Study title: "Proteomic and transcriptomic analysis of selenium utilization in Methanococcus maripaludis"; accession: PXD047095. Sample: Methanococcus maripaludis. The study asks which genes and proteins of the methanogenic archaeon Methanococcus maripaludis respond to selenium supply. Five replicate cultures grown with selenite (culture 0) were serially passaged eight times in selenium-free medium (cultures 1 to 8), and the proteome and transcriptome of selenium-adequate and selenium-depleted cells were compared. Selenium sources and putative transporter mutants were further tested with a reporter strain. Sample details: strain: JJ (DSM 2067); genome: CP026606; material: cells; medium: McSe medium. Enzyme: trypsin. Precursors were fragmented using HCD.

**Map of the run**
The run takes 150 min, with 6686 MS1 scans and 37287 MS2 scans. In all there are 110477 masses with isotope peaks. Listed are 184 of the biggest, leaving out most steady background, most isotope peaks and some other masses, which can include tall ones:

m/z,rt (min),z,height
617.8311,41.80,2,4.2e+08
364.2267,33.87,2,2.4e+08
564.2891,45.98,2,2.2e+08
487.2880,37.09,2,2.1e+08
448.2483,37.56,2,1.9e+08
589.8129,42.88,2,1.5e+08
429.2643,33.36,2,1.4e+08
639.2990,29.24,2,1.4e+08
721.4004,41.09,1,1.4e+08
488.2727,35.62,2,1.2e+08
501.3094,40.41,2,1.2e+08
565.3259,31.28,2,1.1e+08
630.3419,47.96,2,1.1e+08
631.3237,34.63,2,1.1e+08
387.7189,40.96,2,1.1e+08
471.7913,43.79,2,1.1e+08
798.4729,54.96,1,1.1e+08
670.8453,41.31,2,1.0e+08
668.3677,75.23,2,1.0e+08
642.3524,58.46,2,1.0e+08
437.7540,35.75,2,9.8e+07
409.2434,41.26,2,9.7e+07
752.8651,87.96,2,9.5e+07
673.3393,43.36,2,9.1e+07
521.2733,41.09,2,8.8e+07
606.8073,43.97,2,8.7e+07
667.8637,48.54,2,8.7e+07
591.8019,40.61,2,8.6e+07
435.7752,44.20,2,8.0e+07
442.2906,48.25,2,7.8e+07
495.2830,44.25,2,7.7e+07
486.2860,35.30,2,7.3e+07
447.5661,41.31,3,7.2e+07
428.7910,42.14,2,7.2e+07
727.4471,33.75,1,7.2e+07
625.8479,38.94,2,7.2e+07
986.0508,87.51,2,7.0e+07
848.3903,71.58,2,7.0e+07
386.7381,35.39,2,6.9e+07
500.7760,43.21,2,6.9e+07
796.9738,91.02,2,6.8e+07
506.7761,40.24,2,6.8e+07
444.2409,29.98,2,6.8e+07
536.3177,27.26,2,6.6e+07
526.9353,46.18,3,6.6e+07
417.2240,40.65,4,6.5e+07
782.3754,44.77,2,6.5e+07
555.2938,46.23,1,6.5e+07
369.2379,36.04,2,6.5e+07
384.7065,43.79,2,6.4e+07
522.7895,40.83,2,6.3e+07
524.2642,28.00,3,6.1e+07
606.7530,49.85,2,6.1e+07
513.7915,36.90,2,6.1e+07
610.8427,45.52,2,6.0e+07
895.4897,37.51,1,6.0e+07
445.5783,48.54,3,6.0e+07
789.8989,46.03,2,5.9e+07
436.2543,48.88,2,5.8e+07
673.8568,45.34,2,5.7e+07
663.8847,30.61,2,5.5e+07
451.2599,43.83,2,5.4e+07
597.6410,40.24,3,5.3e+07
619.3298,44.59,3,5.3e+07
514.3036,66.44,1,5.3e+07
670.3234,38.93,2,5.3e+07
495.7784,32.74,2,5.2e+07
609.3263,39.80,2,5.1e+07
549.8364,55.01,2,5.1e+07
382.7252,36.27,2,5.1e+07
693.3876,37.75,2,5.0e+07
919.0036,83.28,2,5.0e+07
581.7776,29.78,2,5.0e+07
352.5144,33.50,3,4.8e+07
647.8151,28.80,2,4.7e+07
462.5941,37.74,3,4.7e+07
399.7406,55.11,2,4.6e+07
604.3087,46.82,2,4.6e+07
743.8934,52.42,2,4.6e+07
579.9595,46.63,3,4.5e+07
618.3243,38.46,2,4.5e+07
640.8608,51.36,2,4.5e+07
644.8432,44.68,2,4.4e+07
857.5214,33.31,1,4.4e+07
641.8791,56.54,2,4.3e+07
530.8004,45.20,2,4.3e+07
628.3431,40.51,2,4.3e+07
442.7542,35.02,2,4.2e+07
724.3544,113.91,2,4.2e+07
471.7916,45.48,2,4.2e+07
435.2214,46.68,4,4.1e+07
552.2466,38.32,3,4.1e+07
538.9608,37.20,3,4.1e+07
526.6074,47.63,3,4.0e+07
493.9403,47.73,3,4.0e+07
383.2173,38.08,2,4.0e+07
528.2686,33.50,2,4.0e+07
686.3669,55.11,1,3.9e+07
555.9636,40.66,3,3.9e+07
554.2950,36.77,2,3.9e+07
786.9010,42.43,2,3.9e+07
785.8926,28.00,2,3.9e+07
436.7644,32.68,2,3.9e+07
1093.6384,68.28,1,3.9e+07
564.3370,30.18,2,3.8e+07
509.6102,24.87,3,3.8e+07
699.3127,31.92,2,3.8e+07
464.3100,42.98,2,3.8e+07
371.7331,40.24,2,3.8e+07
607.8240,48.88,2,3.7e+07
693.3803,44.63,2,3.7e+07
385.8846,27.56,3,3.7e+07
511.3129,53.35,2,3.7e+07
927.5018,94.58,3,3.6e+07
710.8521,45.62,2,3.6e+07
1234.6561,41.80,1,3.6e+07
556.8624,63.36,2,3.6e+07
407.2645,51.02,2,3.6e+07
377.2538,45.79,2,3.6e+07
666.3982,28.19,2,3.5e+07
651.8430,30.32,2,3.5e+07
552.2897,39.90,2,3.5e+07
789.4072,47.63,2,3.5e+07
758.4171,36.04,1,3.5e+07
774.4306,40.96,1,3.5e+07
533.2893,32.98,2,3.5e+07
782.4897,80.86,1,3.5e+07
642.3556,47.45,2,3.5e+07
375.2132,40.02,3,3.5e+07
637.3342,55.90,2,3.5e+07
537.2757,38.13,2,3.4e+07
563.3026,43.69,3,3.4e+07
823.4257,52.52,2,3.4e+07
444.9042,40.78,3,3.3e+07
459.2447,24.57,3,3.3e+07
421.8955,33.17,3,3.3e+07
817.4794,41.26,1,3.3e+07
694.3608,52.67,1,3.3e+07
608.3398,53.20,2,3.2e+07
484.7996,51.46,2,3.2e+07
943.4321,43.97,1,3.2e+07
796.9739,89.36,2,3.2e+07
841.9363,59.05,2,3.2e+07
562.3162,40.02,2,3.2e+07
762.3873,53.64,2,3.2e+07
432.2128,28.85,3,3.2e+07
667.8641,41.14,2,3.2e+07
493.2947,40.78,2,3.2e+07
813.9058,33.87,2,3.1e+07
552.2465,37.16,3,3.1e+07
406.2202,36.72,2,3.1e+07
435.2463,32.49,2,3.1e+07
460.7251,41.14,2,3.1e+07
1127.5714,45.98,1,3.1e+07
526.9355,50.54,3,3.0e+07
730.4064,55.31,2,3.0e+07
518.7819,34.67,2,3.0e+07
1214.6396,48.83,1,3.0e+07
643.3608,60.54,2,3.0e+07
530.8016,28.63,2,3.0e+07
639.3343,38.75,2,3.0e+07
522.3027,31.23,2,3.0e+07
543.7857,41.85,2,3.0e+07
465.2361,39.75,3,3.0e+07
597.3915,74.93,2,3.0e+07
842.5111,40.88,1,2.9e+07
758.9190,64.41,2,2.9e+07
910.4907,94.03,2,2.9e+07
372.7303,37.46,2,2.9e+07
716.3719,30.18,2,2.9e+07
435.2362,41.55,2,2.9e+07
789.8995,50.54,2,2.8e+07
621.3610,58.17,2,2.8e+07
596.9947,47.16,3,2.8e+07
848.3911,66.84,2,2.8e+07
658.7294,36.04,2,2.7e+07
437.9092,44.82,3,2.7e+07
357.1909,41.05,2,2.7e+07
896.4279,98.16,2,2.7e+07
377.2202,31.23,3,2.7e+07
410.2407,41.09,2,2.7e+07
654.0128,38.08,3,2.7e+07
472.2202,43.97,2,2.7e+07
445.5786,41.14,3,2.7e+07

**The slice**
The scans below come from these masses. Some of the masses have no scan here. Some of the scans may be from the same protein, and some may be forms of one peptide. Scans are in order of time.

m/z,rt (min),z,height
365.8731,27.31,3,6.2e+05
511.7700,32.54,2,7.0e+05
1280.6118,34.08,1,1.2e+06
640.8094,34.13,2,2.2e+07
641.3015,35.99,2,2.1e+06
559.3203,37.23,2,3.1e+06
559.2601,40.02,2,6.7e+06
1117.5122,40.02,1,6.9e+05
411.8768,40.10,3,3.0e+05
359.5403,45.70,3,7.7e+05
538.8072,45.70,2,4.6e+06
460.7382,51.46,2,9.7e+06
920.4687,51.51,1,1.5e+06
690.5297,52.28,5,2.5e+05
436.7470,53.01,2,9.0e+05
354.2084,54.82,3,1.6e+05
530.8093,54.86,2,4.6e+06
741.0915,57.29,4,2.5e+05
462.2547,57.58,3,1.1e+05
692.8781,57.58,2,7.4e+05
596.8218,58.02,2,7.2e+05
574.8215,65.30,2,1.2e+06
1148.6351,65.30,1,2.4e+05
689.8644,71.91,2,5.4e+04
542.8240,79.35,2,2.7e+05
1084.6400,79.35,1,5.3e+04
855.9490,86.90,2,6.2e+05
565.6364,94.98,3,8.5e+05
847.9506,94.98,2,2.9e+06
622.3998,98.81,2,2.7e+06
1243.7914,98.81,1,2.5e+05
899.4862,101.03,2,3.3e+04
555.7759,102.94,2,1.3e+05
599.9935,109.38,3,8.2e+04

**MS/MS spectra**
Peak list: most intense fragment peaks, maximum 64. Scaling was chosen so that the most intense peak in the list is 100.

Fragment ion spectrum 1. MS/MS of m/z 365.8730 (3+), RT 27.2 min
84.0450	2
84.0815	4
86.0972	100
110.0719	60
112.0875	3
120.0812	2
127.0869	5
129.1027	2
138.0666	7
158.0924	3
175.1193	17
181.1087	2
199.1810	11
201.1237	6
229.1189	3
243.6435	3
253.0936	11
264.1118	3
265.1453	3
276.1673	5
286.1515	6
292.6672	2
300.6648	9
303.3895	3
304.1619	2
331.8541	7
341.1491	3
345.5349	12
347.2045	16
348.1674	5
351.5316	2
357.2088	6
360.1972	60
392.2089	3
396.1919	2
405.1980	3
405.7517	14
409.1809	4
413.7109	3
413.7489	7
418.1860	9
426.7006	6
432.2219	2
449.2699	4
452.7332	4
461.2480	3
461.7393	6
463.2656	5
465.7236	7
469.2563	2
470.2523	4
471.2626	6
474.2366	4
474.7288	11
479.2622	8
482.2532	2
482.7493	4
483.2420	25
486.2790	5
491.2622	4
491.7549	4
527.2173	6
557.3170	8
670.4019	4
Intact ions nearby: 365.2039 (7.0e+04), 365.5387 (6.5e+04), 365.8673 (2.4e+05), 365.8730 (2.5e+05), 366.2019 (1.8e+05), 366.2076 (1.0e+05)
Suggested sequence: no confident match

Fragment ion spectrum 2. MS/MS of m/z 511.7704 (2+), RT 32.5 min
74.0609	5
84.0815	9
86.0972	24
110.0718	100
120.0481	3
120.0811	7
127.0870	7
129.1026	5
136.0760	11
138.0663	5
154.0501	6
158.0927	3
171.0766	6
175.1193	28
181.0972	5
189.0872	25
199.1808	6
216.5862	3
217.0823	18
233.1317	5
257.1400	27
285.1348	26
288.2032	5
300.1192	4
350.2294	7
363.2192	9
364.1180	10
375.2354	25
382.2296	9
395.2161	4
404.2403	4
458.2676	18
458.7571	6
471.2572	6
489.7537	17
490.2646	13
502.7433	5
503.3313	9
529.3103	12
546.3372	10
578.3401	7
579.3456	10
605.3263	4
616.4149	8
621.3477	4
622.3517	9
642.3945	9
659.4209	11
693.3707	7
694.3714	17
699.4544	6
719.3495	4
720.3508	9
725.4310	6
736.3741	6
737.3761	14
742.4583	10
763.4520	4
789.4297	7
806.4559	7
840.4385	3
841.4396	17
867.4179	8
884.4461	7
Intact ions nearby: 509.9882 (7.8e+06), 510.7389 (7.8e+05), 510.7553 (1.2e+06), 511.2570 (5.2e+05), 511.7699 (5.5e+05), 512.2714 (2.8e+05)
Suggested sequence: SEM(+15.99)LK(+43.01)SIR
Probability correct: 0.90
Peak annotations: 86.0972 = immonium L/I, 158.0927 = y1-NH3, 175.1193 = y1, 189.0872 = a2, 217.0823 = b2, 288.2032 = y2, 300.1192 = b3-CH4SO, 364.1180 = b3, 375.2354 = y3, 395.2161 = y6-NH3++, 529.3103 = y4-NH3, 546.3372 = y4, 642.3945 = y5-NH3, 659.4209 = y5, 742.4583 = y6-CH4SO, 789.4297 = y6-NH3, 806.4559 = y6

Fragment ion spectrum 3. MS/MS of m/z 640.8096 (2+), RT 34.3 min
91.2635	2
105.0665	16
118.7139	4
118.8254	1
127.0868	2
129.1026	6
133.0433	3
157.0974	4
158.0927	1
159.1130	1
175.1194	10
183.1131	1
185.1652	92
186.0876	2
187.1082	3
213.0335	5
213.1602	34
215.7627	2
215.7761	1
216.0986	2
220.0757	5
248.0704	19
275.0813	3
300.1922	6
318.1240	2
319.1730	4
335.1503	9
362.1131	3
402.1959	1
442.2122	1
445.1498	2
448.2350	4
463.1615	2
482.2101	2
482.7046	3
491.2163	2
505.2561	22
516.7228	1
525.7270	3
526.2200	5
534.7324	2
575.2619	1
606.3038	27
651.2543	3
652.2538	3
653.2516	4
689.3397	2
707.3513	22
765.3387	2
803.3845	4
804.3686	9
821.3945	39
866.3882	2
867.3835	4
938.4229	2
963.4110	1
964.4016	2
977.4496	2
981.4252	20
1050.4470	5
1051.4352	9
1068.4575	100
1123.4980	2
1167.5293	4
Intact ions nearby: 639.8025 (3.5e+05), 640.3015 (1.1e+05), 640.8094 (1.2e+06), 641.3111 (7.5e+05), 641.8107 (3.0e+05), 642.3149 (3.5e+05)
Suggested sequence: LVSC(+57.02)NTTGLC(+57.02)R
Probability correct: 0.99
Peak annotations: 133.0433 = immonium C(cam), 158.0927 = y1-NH3, 159.1130 = internal VS-CO, 175.1194 = y1, 185.1652 = a2, 187.1082 = internal VS, 213.1602 = b2, 216.0986 = internal NT, 220.0757 = internal SC(+57.02)-CO, 248.0704 = internal SC(+57.02), 275.0813 = internal C(+57.02)N, 300.1922 = b3, 318.1240 = y2-NH3, 335.1503 = y2, 362.1131 = internal SC(+57.02)N, 402.1959 = y7-H2O++, 442.2122 = b4-H2O, 448.2350 = y3, 463.1615 = internal SC(+57.02)NT, 482.2101 = y8-H2O++, 482.7046 = y8-NH3++, 491.2163 = y8++, 505.2561 = y4, 525.7270 = y9-H2O++, 526.2200 = y9-NH3++, 534.7324 = y9++, 575.2619 = y10-H2O++, 606.3038 = y5, 689.3397 = y6-H2O, 707.3513 = y6, 803.3845 = y7-H2O, 804.3686 = y7-NH3, 821.3945 = y7, 963.4110 = y8-H2O, 964.4016 = y8-NH3, 981.4252 = y8, 1050.4470 = y9-H2O, 1051.4352 = y9-NH3, 1068.4575 = y9, 1167.5293 = y10

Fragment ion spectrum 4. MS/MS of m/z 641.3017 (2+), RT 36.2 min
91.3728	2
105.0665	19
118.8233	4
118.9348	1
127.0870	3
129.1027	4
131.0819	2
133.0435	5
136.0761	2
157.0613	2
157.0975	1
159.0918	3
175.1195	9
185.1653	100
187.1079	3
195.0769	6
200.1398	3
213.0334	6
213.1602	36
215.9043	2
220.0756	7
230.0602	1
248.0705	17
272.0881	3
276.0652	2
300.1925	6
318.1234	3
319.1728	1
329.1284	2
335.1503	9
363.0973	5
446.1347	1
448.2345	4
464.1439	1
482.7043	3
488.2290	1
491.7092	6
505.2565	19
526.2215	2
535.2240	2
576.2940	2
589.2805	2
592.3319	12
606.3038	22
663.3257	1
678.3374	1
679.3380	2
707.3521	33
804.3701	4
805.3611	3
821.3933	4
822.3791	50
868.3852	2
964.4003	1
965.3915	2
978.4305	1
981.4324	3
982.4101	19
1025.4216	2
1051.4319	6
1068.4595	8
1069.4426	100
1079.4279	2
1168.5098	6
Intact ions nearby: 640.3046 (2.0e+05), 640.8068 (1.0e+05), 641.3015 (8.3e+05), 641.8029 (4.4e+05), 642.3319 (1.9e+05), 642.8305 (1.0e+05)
Against scan 3, this peptide measures about 0.98 Da heavier. The peaks in common include that scan's b2, b3, y1, y2, y3, y4, y5 and y6. Moved by the same mass, divided by the ion's charge: scan 3's y7 to 822.3791, y8 to 982.4101, y8++ to 491.7092, y9 to 1069.4426, y9++ to 535.2240.
Suggested sequence: LVSC(+57.02)N(+0.98)TTGLC(+57.02)R
Probability correct: 0.99
Peak annotations: 133.0435 = immonium C(cam), 175.1195 = y1, 185.1653 = a2, 187.1079 = internal VS, 213.1602 = b2, 220.0756 = internal SC(+57.02)-CO, 230.0602 = internal SC(+57.02)-H2O, 248.0705 = internal SC(+57.02), 276.0652 = internal C(+57.02)N(+0.98), 300.1925 = b3, 318.1234 = y2-NH3, 335.1503 = y2, 363.0973 = internal SC(+57.02)N(+0.98), 448.2345 = y3, 464.1439 = internal SC(+57.02)N(+0.98)T, 482.7043 = y8-H2O++, 488.2290 = y4-NH3, 491.7092 = y8++, 505.2565 = y4, 526.2215 = y9-H2O++, 535.2240 = y9++, 589.2805 = y5-NH3, 606.3038 = y5, 707.3521 = y6, 804.3701 = y7-H2O, 822.3791 = y7, 964.4003 = y8-H2O, 965.3915 = y8-NH3, 982.4101 = y8, 1051.4319 = y9-H2O, 1069.4426 = y9, 1168.5098 = y10

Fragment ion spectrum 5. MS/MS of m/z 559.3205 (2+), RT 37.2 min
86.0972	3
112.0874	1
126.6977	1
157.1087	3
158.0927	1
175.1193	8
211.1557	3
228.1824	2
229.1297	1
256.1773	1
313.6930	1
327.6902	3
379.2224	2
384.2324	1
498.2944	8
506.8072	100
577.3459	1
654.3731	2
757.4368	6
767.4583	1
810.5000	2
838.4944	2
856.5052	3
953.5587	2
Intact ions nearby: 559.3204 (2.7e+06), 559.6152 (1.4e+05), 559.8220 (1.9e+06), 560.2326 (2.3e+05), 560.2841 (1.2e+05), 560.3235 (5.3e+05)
Suggested sequence: RVPM(+57.02)FAIAR
Probability correct: 0.40
Peak annotations: 86.0972 = immonium L/I, 112.0874 = immonium R-NH3, 157.1087 = y1-H2O, 158.0927 = y1-NH3, 175.1193 = y1, 228.1824 = a2, 229.1297 = y2-NH3, 256.1773 = b2, 577.3459 = y5

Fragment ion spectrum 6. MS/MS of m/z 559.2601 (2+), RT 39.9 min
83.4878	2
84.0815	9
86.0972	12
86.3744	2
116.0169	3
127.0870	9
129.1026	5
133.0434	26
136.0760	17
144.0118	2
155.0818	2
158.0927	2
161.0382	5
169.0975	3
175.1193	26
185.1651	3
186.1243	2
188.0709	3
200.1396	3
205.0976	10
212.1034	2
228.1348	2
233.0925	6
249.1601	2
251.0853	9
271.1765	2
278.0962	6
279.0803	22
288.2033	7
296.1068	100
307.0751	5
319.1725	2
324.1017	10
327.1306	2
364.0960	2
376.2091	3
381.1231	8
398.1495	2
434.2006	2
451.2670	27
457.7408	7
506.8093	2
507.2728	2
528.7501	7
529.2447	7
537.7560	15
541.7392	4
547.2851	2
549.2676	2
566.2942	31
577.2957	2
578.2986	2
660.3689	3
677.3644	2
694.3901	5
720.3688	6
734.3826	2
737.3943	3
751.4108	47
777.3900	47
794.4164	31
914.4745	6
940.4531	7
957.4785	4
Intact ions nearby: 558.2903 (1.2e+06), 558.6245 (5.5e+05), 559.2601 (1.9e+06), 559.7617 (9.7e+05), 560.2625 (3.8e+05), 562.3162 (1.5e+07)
Suggested sequence: C(+57.02)YGK(+43.01)DYIR
Probability correct: 0.90
Peak annotations: 86.0972 = immonium L/I, 133.0434 = a1, 136.0760 = immonium Y, 158.0927 = y1-NH3, 175.1193 = y1, 271.1765 = y2-NH3, 288.2033 = y2, 296.1068 = a2, 324.1017 = b2, 381.1231 = b3, 451.2670 = y3, 549.2676 = y4-NH3, 566.2942 = y4, 720.3688 = y5-NH3, 737.3943 = y5, 777.3900 = y6-NH3, 794.4164 = y6, 940.4531 = y7-NH3, 957.4785 = y7

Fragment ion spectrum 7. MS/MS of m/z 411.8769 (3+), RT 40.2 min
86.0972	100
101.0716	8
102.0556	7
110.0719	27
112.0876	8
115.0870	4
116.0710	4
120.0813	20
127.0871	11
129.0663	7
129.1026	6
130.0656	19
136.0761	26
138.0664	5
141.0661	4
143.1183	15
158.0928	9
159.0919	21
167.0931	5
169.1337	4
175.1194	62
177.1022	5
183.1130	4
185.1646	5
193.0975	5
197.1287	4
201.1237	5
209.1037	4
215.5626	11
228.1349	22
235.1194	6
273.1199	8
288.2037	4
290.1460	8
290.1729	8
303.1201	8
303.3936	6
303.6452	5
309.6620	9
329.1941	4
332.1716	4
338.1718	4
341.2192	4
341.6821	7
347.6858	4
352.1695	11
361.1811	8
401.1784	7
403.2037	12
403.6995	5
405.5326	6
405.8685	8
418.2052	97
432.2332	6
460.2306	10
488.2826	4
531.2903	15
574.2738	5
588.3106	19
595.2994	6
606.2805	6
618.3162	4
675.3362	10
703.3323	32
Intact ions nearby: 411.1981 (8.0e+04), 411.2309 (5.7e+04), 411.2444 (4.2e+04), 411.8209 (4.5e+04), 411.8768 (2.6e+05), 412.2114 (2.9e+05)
Suggested sequence: PPHAGWGLGADR
Probability correct: 0.99
Peak annotations: 86.0972 = immonium L/I, 101.0716 = internal AG-CO, 110.0719 = immonium H, 112.0876 = immonium R-NH3, 129.0663 = internal AG, 158.0928 = y1-NH3, 159.0919 = immonium W, 175.1194 = y1, 177.1022 = b2-H2O, 209.1037 = internal HA, 228.1349 = internal GLG, 235.1194 = internal PH, 273.1199 = y2-NH3, 290.1460 = y2, 332.1716 = b3, 352.1695 = b7++, 361.1811 = y3, 401.1784 = y4-NH3, 405.8685 = precursor-H2O+++, 418.2052 = y4, 432.2332 = a5, 460.2306 = b5, 531.2903 = y5, 588.3106 = y6, 606.2805 = internal PHAGWG, 675.3362 = a7, 703.3323 = b7

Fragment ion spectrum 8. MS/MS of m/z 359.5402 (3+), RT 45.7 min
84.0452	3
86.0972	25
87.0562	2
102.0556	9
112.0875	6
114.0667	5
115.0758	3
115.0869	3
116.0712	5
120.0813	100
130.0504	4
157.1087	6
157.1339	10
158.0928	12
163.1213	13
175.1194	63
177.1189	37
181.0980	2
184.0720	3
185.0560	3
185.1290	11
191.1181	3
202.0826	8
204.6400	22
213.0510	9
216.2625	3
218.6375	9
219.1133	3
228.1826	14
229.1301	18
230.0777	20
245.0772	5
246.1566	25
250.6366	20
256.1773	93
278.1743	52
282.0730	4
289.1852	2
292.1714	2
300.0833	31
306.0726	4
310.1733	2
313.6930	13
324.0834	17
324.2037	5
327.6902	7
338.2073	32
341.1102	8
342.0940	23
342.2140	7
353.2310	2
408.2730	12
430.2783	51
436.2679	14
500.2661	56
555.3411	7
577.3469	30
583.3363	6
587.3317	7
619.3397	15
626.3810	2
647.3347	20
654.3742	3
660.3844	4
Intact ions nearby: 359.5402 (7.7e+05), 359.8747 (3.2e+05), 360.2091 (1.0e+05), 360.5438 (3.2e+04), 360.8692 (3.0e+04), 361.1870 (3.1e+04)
Suggested sequence: RVPM(+15.99)FAIAR
Probability correct: 0.99
Peak annotations: 86.0972 = immonium L/I, 112.0875 = immonium R-NH3, 120.0813 = immonium F, 157.1087 = y1-H2O, 157.1339 = internal AI-CO, 158.0928 = y1-NH3, 175.1194 = y1, 177.1189 = b3++, 185.1290 = internal AI, 191.1181 = internal FA-CO, 219.1133 = internal FA, 228.1826 = a2, 229.1301 = y2-NH3, 246.1566 = y2, 250.6366 = b4++, 256.1773 = b2, 338.2073 = precursor-CH4SO+++, 342.2140 = y3-NH3, 353.2310 = b3, 430.2783 = y4, 436.2679 = b4-CH4SO, 500.2661 = b4, 577.3469 = y5, 583.3363 = b5-CH4SO, 619.3397 = a5, 647.3347 = b5, 654.3742 = b6-CH4SO, 660.3844 = y6-CH4SO

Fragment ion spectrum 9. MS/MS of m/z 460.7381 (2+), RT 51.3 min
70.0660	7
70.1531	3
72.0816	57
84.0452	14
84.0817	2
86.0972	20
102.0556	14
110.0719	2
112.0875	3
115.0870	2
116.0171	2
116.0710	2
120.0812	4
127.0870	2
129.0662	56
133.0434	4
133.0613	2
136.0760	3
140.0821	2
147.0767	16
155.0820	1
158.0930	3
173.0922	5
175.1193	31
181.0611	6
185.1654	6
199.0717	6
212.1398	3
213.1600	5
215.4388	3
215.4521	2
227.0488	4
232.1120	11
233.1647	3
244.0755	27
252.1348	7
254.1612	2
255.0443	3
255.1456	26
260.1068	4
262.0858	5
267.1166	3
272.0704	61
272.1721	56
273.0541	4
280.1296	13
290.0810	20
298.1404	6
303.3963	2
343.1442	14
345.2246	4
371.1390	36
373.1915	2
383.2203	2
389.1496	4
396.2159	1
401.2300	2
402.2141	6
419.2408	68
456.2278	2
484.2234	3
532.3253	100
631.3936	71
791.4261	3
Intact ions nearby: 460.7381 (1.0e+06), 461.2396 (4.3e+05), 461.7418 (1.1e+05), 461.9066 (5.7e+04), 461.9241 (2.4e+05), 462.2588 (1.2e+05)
Suggested sequence: EC(+57.02)VLFPR
Probability correct: 0.99
Peak annotations: 70.0660 = immonium P, 72.0816 = immonium V, 84.0452 = immonium E-H2O, 86.0972 = immonium L/I, 102.0556 = a1, 112.0875 = immonium R-NH3, 120.0812 = immonium F, 133.0434 = immonium C(cam), 158.0930 = y1-NH3, 175.1193 = y1, 185.1654 = internal VL-CO, 213.1600 = internal VL, 232.1120 = internal C(+57.02)V-CO, 254.1612 = y2-H2O, 255.1456 = y2-NH3, 260.1068 = internal C(+57.02)V, 262.0858 = a2, 272.0704 = b2-H2O, 272.1721 = y2, 290.0810 = b2, 371.1390 = b3-H2O, 373.1915 = internal C(+57.02)VL, 389.1496 = b3, 396.2159 = y6++, 401.2300 = y3-H2O, 402.2141 = y3-NH3, 419.2408 = y3, 484.2234 = b4-H2O, 532.3253 = y4, 631.3936 = y5, 791.4261 = y6

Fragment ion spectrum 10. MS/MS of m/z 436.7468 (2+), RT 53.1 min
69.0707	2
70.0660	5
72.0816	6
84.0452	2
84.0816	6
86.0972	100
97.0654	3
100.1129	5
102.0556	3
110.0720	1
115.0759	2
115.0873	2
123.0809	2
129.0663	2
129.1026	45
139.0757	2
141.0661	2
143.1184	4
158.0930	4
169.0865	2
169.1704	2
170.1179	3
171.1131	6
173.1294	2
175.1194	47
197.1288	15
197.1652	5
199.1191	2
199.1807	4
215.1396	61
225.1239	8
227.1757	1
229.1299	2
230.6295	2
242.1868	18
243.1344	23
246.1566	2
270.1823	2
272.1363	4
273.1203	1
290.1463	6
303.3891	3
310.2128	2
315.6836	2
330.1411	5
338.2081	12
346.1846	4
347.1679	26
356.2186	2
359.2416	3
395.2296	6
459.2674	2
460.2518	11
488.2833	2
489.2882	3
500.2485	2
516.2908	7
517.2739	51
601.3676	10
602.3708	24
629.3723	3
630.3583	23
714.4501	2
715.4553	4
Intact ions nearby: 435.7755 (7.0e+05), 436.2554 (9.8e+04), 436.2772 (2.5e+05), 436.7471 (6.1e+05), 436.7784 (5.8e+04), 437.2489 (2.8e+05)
Suggested sequence: none found

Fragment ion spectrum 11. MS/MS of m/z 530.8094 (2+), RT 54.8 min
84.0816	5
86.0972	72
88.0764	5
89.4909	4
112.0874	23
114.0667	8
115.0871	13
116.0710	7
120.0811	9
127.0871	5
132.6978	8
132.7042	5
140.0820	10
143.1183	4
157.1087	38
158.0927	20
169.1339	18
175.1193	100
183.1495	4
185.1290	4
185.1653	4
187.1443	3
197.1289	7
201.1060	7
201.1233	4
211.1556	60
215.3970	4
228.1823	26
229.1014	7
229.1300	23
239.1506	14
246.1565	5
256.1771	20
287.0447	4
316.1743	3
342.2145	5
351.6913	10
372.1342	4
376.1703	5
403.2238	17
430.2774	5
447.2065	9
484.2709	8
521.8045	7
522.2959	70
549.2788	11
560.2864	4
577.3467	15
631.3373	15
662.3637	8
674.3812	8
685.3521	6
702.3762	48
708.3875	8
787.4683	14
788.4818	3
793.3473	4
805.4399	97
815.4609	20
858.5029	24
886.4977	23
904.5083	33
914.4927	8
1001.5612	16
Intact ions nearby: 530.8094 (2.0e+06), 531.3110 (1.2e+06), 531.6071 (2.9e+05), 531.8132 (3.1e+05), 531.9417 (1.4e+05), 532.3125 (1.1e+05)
Relative to scan 8, the neutral mass is about 15.99 Da lighter. Shared peaks include scan 8's b2, y1, y2, y4 and y5. Shifted by that mass: that scan's b4 to 484.2709, b5 to 631.3373.
Suggested sequence: RVPMFAIAR
Probability correct: 0.99
Peak annotations: 86.0972 = immonium L/I, 112.0874 = immonium R-NH3, 120.0811 = immonium F, 157.1087 = y1-H2O, 158.0927 = y1-NH3, 169.1339 = internal VP-CO, 175.1193 = y1, 185.1290 = internal AI, 197.1289 = internal VP, 201.1060 = internal PM-CO, 228.1823 = a2, 229.1014 = internal PM, 229.1300 = y2-NH3, 239.1506 = b2-NH3, 246.1565 = y2, 256.1771 = b2, 316.1743 = b5++, 342.2145 = y3-NH3, 351.6913 = b6++, 376.1703 = internal PMF, 403.2238 = y7++, 430.2774 = y4, 447.2065 = internal PMFA, 484.2709 = b4, 521.8045 = precursor-H2O++, 522.2959 = precursor-NH3++, 577.3467 = y5, 631.3373 = b5, 674.3812 = a6, 685.3521 = b6-NH3, 702.3762 = b6, 708.3875 = y6, 787.4683 = a7, 805.4399 = y7, 815.4609 = b7, 858.5029 = a8, 886.4977 = b8, 904.5083 = y8

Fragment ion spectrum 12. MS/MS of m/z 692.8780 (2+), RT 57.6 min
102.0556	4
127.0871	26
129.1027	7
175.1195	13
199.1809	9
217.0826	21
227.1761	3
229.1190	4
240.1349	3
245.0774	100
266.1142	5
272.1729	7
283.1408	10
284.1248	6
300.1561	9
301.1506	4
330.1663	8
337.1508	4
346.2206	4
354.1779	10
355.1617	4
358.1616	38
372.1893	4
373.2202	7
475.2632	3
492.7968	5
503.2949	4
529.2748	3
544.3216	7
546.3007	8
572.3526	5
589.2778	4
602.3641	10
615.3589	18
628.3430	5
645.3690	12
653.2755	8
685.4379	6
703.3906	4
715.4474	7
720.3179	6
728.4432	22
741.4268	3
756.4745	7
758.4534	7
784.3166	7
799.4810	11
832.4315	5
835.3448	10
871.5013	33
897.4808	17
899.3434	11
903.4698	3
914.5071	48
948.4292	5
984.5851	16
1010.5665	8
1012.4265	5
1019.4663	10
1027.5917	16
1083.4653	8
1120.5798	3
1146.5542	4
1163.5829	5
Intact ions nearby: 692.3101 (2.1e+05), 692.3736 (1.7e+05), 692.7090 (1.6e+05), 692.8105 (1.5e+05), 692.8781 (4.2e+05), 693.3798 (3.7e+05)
Suggested sequence: DEIIDALAK(+43.01)TPR
Probability correct: 0.90
Peak annotations: 102.0556 = immonium E, 175.1195 = y1, 199.1809 = internal II-CO, 217.0826 = a2, 227.1761 = internal II, 229.1190 = internal ID, 245.0774 = b2, 272.1729 = y2, 300.1561 = internal IDA, 330.1663 = a3, 358.1616 = b3, 373.2202 = y3, 544.3216 = y4, 615.3589 = y5, 728.4432 = y6, 799.4810 = y7, 897.4808 = y8-NH3, 914.5071 = y8, 1010.5665 = y9-NH3, 1027.5917 = y9

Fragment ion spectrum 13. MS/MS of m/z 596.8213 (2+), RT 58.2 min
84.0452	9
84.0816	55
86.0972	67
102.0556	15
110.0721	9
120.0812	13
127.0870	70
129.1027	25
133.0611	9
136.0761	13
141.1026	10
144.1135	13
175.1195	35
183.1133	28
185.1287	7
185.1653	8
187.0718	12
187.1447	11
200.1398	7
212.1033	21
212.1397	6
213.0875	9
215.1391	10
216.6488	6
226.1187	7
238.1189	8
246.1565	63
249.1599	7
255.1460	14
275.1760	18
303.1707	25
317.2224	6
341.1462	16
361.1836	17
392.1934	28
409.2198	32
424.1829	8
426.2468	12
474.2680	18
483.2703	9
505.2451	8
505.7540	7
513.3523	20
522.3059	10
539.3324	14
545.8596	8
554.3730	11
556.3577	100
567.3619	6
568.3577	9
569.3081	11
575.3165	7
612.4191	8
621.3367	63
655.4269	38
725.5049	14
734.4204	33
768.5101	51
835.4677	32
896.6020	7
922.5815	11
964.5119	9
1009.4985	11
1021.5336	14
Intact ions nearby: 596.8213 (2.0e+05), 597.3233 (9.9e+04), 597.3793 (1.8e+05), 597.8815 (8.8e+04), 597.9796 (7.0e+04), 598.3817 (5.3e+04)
Suggested sequence: K(+43.01)GETLFIDAR
Probability correct: 0.70
Not ruled out: (+43.01)-KGETLFIDAR - 0.15
The site of the modification is ambiguous.
Peak annotations, taking the likeliest candidate: 84.0452 = immonium E-H2O, 86.0972 = immonium L/I, 102.0556 = immonium E, 120.0812 = immonium F, 144.1135 = a1, 175.1195 = y1, 212.1033 = b2-NH3, 246.1565 = y2, 341.1462 = b3-NH3, 361.1836 = y3, 474.2680 = y4, 621.3367 = y5, 734.4204 = y6, 835.4677 = y7, 964.5119 = y8, 1021.5336 = y9

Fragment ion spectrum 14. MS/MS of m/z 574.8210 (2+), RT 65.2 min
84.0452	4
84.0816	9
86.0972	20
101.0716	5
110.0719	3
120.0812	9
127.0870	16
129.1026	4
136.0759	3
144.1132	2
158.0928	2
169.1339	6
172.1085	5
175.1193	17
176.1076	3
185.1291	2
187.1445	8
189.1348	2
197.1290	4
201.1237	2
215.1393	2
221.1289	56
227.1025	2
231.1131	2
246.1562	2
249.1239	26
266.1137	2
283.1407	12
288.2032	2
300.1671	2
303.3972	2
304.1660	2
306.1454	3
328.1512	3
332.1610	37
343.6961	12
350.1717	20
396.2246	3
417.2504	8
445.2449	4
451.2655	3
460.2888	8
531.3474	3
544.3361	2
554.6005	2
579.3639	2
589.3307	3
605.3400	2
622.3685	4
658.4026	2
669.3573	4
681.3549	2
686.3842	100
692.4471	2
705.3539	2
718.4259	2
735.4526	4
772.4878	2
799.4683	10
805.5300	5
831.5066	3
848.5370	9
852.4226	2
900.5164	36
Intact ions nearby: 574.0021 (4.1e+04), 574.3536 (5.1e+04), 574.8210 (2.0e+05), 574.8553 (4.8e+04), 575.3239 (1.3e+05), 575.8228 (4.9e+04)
Suggested sequence: TFTIPETIAR
Probability correct: 0.99
Peak annotations: 84.0452 = immonium E-H2O, 86.0972 = immonium L/I, 120.0812 = immonium F, 158.0928 = y1-NH3, 175.1193 = y1, 185.1291 = internal IA, 187.1445 = internal TI-CO, 197.1290 = internal TI-H2O, 215.1393 = internal TI, 221.1289 = a2, 227.1025 = internal PE, 231.1131 = b2-H2O, 246.1562 = y2, 249.1239 = b2, 328.1512 = internal PET, 332.1610 = b3-H2O, 343.6961 = y6++, 350.1717 = b3, 445.2449 = b4-H2O, 460.2888 = y4, 589.3307 = y5, 669.3573 = y6-NH3, 686.3842 = y6, 799.4683 = y7, 900.5164 = y8

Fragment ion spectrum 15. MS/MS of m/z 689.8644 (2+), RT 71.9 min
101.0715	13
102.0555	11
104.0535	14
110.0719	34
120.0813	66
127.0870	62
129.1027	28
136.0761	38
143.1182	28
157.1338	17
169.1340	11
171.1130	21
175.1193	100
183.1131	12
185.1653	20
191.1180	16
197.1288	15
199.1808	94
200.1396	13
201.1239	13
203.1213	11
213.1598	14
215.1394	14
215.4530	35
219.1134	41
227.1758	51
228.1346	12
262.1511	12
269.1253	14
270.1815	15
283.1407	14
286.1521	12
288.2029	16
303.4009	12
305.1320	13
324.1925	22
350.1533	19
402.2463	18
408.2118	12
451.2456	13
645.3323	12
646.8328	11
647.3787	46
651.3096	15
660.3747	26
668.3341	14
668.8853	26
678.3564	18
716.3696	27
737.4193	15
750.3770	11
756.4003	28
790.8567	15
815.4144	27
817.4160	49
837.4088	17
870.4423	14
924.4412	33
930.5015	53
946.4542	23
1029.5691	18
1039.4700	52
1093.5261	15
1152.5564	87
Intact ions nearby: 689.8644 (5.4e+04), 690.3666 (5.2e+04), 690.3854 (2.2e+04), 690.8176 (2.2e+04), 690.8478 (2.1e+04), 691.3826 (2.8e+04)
Suggested sequence: FAMVLTAQDNIR
Probability correct: 0.99
Peak annotations: 101.0715 = immonium Q, 104.0535 = immonium M, 120.0813 = immonium F, 175.1193 = y1, 191.1180 = a2, 219.1134 = b2, 288.2029 = y2, 350.1533 = b3, 402.2463 = y3, 645.3323 = y5, 716.3696 = y6, 817.4160 = y7, 930.5015 = y8, 1029.5691 = y9

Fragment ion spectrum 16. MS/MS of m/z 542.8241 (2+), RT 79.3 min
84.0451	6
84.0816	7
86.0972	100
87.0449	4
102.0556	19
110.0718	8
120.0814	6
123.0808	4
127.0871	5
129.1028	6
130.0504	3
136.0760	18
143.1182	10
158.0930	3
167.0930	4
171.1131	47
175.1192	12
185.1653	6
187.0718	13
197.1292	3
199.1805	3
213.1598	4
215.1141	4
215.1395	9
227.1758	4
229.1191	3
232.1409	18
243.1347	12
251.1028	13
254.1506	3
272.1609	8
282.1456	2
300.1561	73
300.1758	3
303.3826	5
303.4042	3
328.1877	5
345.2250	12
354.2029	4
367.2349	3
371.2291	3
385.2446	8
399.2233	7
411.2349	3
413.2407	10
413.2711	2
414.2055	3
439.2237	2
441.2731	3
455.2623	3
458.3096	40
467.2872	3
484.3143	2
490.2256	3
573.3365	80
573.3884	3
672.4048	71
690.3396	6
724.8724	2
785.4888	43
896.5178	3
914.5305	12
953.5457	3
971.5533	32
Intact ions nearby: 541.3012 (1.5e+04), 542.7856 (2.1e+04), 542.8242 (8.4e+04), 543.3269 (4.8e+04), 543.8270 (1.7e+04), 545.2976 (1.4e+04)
Suggested sequence: LGELVDLIGR
Probability correct: 0.99
Peak annotations: 84.0451 = immonium E-H2O, 86.0972 = immonium L/I, 102.0556 = immonium E, 143.1182 = a2, 158.0930 = y1-NH3, 171.1131 = b2, 175.1192 = y1, 185.1653 = internal LV-CO, 187.0718 = internal GE, 199.1805 = internal LI-CO, 213.1598 = internal LV, 215.1141 = y2-NH3, 215.1395 = internal EL-CO, 227.1758 = internal LI, 229.1191 = internal DL, 232.1409 = y2, 243.1347 = internal EL, 272.1609 = a3, 282.1456 = b3-H2O, 300.1561 = b3, 328.1877 = internal LVD, 345.2250 = y3, 385.2446 = a4, 399.2233 = internal GELV, 413.2407 = b4, 441.2731 = internal LVDL, 458.3096 = y4, 573.3365 = y5, 672.4048 = y6, 785.4888 = y7, 896.5178 = y8-H2O, 914.5305 = y8, 953.5457 = y9-H2O, 971.5533 = y9

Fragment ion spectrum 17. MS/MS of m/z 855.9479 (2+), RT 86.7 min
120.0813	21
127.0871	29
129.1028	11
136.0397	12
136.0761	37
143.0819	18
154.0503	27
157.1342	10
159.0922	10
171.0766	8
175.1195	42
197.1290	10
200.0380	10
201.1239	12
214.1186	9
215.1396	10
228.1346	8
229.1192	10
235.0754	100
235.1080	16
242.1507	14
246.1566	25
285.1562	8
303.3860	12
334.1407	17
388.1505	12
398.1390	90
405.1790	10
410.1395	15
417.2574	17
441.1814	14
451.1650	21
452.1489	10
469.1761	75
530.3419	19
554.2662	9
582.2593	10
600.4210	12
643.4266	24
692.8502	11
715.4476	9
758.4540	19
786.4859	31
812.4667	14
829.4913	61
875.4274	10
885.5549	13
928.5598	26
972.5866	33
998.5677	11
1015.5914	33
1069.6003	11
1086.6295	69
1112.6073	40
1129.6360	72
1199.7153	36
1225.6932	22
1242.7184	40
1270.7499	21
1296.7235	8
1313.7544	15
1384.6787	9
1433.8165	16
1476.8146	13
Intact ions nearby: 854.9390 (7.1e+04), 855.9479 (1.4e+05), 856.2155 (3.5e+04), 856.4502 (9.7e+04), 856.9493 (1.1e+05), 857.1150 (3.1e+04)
Suggested sequence: SM(+15.99)YAINSVADILK(+43.01)AR
Probability correct: 0.90
Peak annotations: 136.0761 = immonium Y, 171.0766 = b2-CH4SO, 175.1195 = y1, 201.1239 = internal DI-CO, 228.1346 = internal IN, 229.1192 = internal DI, 235.0754 = b2, 235.1080 = internal YA, 246.1566 = y2, 334.1407 = b3-CH4SO, 398.1390 = b3, 405.1790 = b4-CH4SO, 417.2574 = y3, 441.1814 = a4, 451.1650 = b4-H2O, 469.1761 = b4, 530.3419 = y4, 554.2662 = a5, 582.2593 = b5, 643.4266 = y5, 758.4540 = y6, 812.4667 = y7-NH3, 829.4913 = y7, 928.5598 = y8, 998.5677 = y9-NH3, 1015.5914 = y9, 1112.6073 = y10-NH3, 1129.6360 = y10, 1225.6932 = y11-NH3, 1242.7184 = y11, 1296.7235 = y12-NH3, 1313.7544 = y12, 1476.8146 = y13

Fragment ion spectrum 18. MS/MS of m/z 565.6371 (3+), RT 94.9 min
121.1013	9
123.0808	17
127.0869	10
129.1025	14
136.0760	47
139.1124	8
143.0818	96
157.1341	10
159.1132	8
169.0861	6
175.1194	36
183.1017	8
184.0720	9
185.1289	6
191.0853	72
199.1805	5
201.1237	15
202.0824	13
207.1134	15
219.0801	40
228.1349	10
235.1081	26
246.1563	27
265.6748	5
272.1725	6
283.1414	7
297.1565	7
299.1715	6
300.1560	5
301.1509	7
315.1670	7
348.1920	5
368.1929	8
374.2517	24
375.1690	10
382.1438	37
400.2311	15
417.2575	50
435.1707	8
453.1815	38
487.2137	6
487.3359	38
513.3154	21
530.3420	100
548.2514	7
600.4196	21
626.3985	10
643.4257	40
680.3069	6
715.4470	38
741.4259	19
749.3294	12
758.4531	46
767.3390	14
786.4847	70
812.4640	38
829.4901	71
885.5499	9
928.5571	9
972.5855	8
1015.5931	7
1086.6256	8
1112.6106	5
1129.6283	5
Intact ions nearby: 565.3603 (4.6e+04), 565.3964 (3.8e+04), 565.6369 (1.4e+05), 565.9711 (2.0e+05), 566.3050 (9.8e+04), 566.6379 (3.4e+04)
Relative to scan 17, the neutral mass is about 15.99 Da lighter. Shared peaks include that scan's y3, y4, y5, y6, y7, y8, y9 and y10. Moved by the same mass: scan 17's b2 to 219.0801, b3 to 382.1438, b4 to 453.1815.
Suggested sequence: SMYAINSVADILK(+43.01)AR
Probability correct: 0.90
Peak annotations: 136.0760 = immonium Y, 157.1341 = internal AI-CO, 175.1194 = y1, 184.0720 = internal NS-H2O, 185.1289 = internal AI, 191.0853 = a2, 202.0824 = internal NS, 207.1134 = internal YA-CO, 219.0801 = b2, 228.1349 = internal IN, 235.1081 = internal YA, 246.1563 = y2, 265.6748 = y4++, 283.1414 = internal NSV-H2O, 297.1565 = internal INS-H2O, 299.1715 = internal AIN, 300.1560 = internal ADI, 301.1509 = internal NSV, 315.1670 = internal INS, 348.1920 = internal YAI, 382.1438 = b3, 400.2311 = y3-NH3, 417.2575 = y3, 435.1707 = b4-H2O, 453.1815 = b4, 513.3154 = y4-NH3, 530.3420 = y4, 548.2514 = b5-H2O, 626.3985 = y5-NH3, 643.4257 = y5, 680.3069 = b6, 741.4259 = y6-NH3, 749.3294 = b7-H2O, 758.4531 = y6, 767.3390 = b7, 812.4640 = y7-NH3, 829.4901 = y7, 928.5571 = y8, 1015.5931 = y9, 1112.6106 = y10-NH3, 1129.6283 = y10

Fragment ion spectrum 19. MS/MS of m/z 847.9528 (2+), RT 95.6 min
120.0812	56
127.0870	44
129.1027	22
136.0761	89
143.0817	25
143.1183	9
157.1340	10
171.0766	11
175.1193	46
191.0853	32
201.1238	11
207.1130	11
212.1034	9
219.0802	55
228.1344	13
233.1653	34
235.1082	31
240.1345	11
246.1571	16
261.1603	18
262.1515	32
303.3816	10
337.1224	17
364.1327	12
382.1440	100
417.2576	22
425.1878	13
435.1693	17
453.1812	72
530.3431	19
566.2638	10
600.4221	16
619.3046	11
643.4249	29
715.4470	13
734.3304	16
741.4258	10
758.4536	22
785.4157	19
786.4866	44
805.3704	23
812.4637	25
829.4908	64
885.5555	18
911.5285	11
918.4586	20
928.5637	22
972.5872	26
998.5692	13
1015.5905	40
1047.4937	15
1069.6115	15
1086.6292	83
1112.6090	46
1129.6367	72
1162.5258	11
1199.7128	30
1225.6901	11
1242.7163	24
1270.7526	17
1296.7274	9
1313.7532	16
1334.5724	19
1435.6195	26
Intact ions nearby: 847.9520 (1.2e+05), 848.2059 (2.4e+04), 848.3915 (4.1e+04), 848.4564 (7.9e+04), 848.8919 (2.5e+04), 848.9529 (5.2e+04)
The same neutral mass as scan 18, at another charge. Recurring here: scan 18's y3, y4, y5, y6, y7, y8, y9 and y10.
Suggested sequence: SMYAINSVADILK(+43.01)AR
Probability correct: 0.90
Peak annotations: 136.0761 = immonium Y, 175.1193 = y1, 191.0853 = a2, 207.1130 = internal YA-CO, 219.0802 = b2, 228.1344 = internal IN, 235.1082 = internal YA, 246.1571 = y2, 364.1327 = b3-H2O, 382.1440 = b3, 417.2576 = y3, 425.1878 = a4, 435.1693 = b4-H2O, 453.1812 = b4, 530.3431 = y4, 566.2638 = b5, 643.4249 = y5, 741.4258 = y6-NH3, 758.4536 = y6, 812.4637 = y7-NH3, 829.4908 = y7, 911.5285 = y8-NH3, 928.5637 = y8, 998.5692 = y9-NH3, 1015.5905 = y9, 1112.6090 = y10-NH3, 1129.6367 = y10, 1225.6901 = y11-NH3, 1242.7163 = y11, 1296.7274 = y12-NH3, 1313.7532 = y12

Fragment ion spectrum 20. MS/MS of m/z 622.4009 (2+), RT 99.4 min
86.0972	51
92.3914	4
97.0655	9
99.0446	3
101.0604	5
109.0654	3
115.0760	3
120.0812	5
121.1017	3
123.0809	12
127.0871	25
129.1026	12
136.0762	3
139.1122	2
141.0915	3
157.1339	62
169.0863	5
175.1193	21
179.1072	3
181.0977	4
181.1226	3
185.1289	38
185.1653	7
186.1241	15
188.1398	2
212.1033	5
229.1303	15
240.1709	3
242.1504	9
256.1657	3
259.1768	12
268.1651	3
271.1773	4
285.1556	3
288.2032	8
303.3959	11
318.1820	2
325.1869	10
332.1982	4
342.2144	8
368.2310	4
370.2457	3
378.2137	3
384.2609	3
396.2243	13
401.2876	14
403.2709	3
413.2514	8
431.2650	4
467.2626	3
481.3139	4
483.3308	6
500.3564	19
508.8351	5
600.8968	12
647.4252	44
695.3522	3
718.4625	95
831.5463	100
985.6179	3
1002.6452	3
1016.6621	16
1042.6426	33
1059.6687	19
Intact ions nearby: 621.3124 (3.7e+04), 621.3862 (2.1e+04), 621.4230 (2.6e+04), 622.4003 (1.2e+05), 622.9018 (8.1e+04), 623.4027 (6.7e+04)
Suggested sequence: ALGK(+43.01)LAFVILR
Probability correct: 0.90
Peak annotations: 86.0972 = immonium L/I, 120.0812 = immonium F, 157.1339 = a2, 175.1193 = y1, 185.1289 = b2, 229.1303 = internal GK(+43.01), 242.1504 = b3, 271.1773 = y2-NH3, 288.2032 = y2, 318.1820 = internal AFV, 332.1982 = internal LAF, 342.2144 = internal LGK(+43.01), 384.2609 = y3-NH3, 396.2243 = b4-NH3, 401.2876 = y3, 413.2514 = b4, 431.2650 = internal LAFV, 483.3308 = y4-NH3, 500.3564 = y4, 647.4252 = y5, 718.4625 = y6, 831.5463 = y7, 985.6179 = y8-NH3, 1002.6452 = y8, 1042.6426 = y9-NH3, 1059.6687 = y9

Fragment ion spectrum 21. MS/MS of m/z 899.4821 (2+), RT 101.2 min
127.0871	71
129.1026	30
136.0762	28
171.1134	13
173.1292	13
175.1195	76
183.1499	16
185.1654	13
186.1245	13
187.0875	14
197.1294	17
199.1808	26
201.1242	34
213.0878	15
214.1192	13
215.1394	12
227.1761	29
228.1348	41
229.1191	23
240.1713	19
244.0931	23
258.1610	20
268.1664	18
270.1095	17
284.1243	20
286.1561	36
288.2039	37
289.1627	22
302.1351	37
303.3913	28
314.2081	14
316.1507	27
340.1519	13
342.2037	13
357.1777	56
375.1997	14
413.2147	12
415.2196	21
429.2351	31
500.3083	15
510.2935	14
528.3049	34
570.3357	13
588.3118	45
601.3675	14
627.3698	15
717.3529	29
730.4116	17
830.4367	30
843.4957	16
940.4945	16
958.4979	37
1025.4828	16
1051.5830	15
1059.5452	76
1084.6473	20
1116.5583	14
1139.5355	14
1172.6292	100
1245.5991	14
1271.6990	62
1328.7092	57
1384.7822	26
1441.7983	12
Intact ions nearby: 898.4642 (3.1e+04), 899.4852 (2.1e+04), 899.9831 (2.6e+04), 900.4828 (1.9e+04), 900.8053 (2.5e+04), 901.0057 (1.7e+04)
Suggested sequence: INEIDEQLIELIAER
Probability correct: 0.99
Peak annotations: 175.1195 = y1, 228.1348 = b2, 340.1519 = b3-NH3, 357.1777 = b3, 375.1997 = y3, 601.3675 = y5, 730.4116 = y6, 843.4957 = y7, 1084.6473 = y9, 1328.7092 = y11, 1441.7983 = y12

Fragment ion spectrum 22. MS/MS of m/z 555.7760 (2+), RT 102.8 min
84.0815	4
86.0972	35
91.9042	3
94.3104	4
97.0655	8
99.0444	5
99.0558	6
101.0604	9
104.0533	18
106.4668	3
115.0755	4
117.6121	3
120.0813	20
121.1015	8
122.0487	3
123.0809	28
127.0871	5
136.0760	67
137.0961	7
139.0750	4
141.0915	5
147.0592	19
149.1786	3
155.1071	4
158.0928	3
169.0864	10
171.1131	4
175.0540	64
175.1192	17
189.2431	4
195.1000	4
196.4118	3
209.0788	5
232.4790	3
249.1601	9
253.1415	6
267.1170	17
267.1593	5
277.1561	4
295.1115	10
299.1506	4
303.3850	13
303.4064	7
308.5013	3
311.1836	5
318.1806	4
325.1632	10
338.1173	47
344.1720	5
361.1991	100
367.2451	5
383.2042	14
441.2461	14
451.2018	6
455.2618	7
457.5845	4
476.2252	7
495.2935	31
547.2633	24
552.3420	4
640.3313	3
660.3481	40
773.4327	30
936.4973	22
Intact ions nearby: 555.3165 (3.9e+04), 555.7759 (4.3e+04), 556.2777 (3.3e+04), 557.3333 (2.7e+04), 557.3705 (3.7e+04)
Suggested sequence: (+43.01)-MYLIADWR
Probability correct: 0.90
Peak annotations: 86.0972 = immonium L/I, 104.0533 = immonium M, 136.0760 = immonium Y, 147.0592 = a1, 158.0928 = y1-NH3, 175.0540 = b1, 175.1192 = y1, 249.1601 = internal YL-CO, 277.1561 = internal YL, 338.1173 = b2, 344.1720 = y2-NH3, 361.1991 = y2, 451.2018 = b3, 476.2252 = y3, 547.2633 = y4, 660.3481 = y5, 773.4327 = y6, 936.4973 = y7

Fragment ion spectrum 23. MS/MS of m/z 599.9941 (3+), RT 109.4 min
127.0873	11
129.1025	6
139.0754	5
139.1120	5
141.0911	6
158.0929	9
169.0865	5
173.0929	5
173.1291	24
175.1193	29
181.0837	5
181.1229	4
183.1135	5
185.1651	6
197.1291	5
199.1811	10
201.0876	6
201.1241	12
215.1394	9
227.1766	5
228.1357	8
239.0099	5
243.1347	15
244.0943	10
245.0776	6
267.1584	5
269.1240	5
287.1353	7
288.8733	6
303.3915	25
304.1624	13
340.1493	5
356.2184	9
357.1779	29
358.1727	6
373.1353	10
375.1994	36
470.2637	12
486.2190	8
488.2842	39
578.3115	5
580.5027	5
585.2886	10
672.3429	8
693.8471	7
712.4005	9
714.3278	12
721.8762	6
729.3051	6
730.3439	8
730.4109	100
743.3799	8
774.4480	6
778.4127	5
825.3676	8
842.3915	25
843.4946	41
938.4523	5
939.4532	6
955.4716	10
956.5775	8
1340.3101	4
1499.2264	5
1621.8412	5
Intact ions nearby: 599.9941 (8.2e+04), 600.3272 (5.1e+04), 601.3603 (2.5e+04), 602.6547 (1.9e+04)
The same neutral mass as scan 21, at another charge, but 8 min later. The peaks in common include that scan's b2, b3, y1, y3, y6 and y7.
Suggested sequence: INEIDEQLIELIAER
Probability correct: 0.99
Peak annotations: 158.0929 = y1-NH3, 173.0929 = internal AE-CO, 175.1193 = y1, 199.1811 = internal LI-CO, 201.0876 = internal AE, 215.1394 = internal EI-CO, 227.1766 = internal LI, 228.1357 = b2, 243.1347 = internal EI, 244.0943 = internal NE, 245.0776 = internal DE, 287.1353 = y2-NH3, 304.1624 = y2, 340.1493 = b3-NH3, 356.2184 = internal LIE, 357.1779 = b3, 358.1727 = y3-NH3, 373.1353 = internal DEQ, 375.1994 = y3, 470.2637 = b4, 486.2190 = internal IDEQ, 488.2842 = y4, 585.2886 = b5, 712.4005 = y6-H2O, 714.3278 = b6, 730.4109 = y6, 825.3676 = b7-NH3, 842.3915 = b7, 843.4946 = y7, 938.4523 = b8-NH3, 939.4532 = b8-NH3 isotope, 955.4716 = b8, 956.5775 = y8

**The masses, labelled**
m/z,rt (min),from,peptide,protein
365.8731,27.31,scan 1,unlabelled,-
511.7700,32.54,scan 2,SEM(+15.99)LK(+43.01)SIR,aspS
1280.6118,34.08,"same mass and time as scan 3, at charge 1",LVSC(+57.02)NTTGLC(+57.02)R,gap
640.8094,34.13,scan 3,LVSC(+57.02)NTTGLC(+57.02)R,gap
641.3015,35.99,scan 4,LVSC(+57.02)N(+0.98)TTGLC(+57.02)R,gap
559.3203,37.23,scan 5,RVPM(+57.02)FAIAR (only a guess),"rpl39e, if the peptide is right"
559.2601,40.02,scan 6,C(+57.02)YGK(+43.01)DYIR,gap
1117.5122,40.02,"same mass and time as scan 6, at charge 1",C(+57.02)YGK(+43.01)DYIR,gap
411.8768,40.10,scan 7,PPHAGWGLGADR,aspS
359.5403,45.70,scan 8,RVPM(+15.99)FAIAR,rpl39e
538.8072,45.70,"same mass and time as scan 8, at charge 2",RVPM(+15.99)FAIAR,rpl39e
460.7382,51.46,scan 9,EC(+57.02)VLFPR,aspS
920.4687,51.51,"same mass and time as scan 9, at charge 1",EC(+57.02)VLFPR,aspS
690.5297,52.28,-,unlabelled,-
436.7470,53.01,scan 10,unlabelled,-
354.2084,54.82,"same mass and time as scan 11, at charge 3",RVPMFAIAR,rpl39e
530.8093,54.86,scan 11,RVPMFAIAR,rpl39e
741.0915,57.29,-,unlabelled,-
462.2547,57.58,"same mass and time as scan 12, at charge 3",DEIIDALAK(+43.01)TPR,gap
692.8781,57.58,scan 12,DEIIDALAK(+43.01)TPR,gap
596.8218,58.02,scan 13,K(+43.01)GETLFIDAR (site uncertain),site-specific DNA-methyltransferase (adenine-specific) (A0A8T4CID9)
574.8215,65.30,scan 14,TFTIPETIAR,leuS
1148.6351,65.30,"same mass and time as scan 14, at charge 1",TFTIPETIAR,leuS
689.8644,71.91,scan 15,FAMVLTAQDNIR,aspS
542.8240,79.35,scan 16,LGELVDLIGR,site-specific DNA-methyltransferase (adenine-specific) (A0A8T4CID9)
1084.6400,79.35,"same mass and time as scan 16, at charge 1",LGELVDLIGR,site-specific DNA-methyltransferase (adenine-specific) (A0A8T4CID9)
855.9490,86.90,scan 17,SM(+15.99)YAINSVADILK(+43.01)AR,gap
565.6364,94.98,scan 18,SMYAINSVADILK(+43.01)AR,gap
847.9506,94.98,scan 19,SMYAINSVADILK(+43.01)AR,gap
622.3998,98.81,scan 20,ALGK(+43.01)LAFVILR,aspS
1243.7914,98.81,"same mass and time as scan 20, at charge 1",ALGK(+43.01)LAFVILR,aspS
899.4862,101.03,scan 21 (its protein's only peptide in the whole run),INEIDEQLIELIAER,Chorismate mutase (A0A7J9S4T3) (rests on one peptide)
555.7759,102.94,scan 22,(+43.01)-MYLIADWR,aspS
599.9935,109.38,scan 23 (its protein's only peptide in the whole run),INEIDEQLIELIAER,Chorismate mutase (A0A7J9S4T3) (rests on one peptide)

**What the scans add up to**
- Scans 2, 7, 9, 15, 20 and 22: 6 peptides of Aspartate--tRNA(Asp/Asn) ligase (aspS, Q6LWU0). These scans cover residues 1-8, 36-46, 147-154 and 401-431 of its 438 residues.
- Scans 3, 4, 6, 12, 17, 18 and 19: 4 peptides of Glyceraldehyde-3-phosphate dehydrogenase (gap, Q6M0E6). These scans cover residues 130-163 and 237-248 of its 340 residues.
- Scans 13 and 16: 2 peptides of site-specific DNA-methyltransferase (adenine-specific) (HNP85_000092, A0A8T4CID9). These scans cover residues 132-141 and 382-391 of its 501 residues.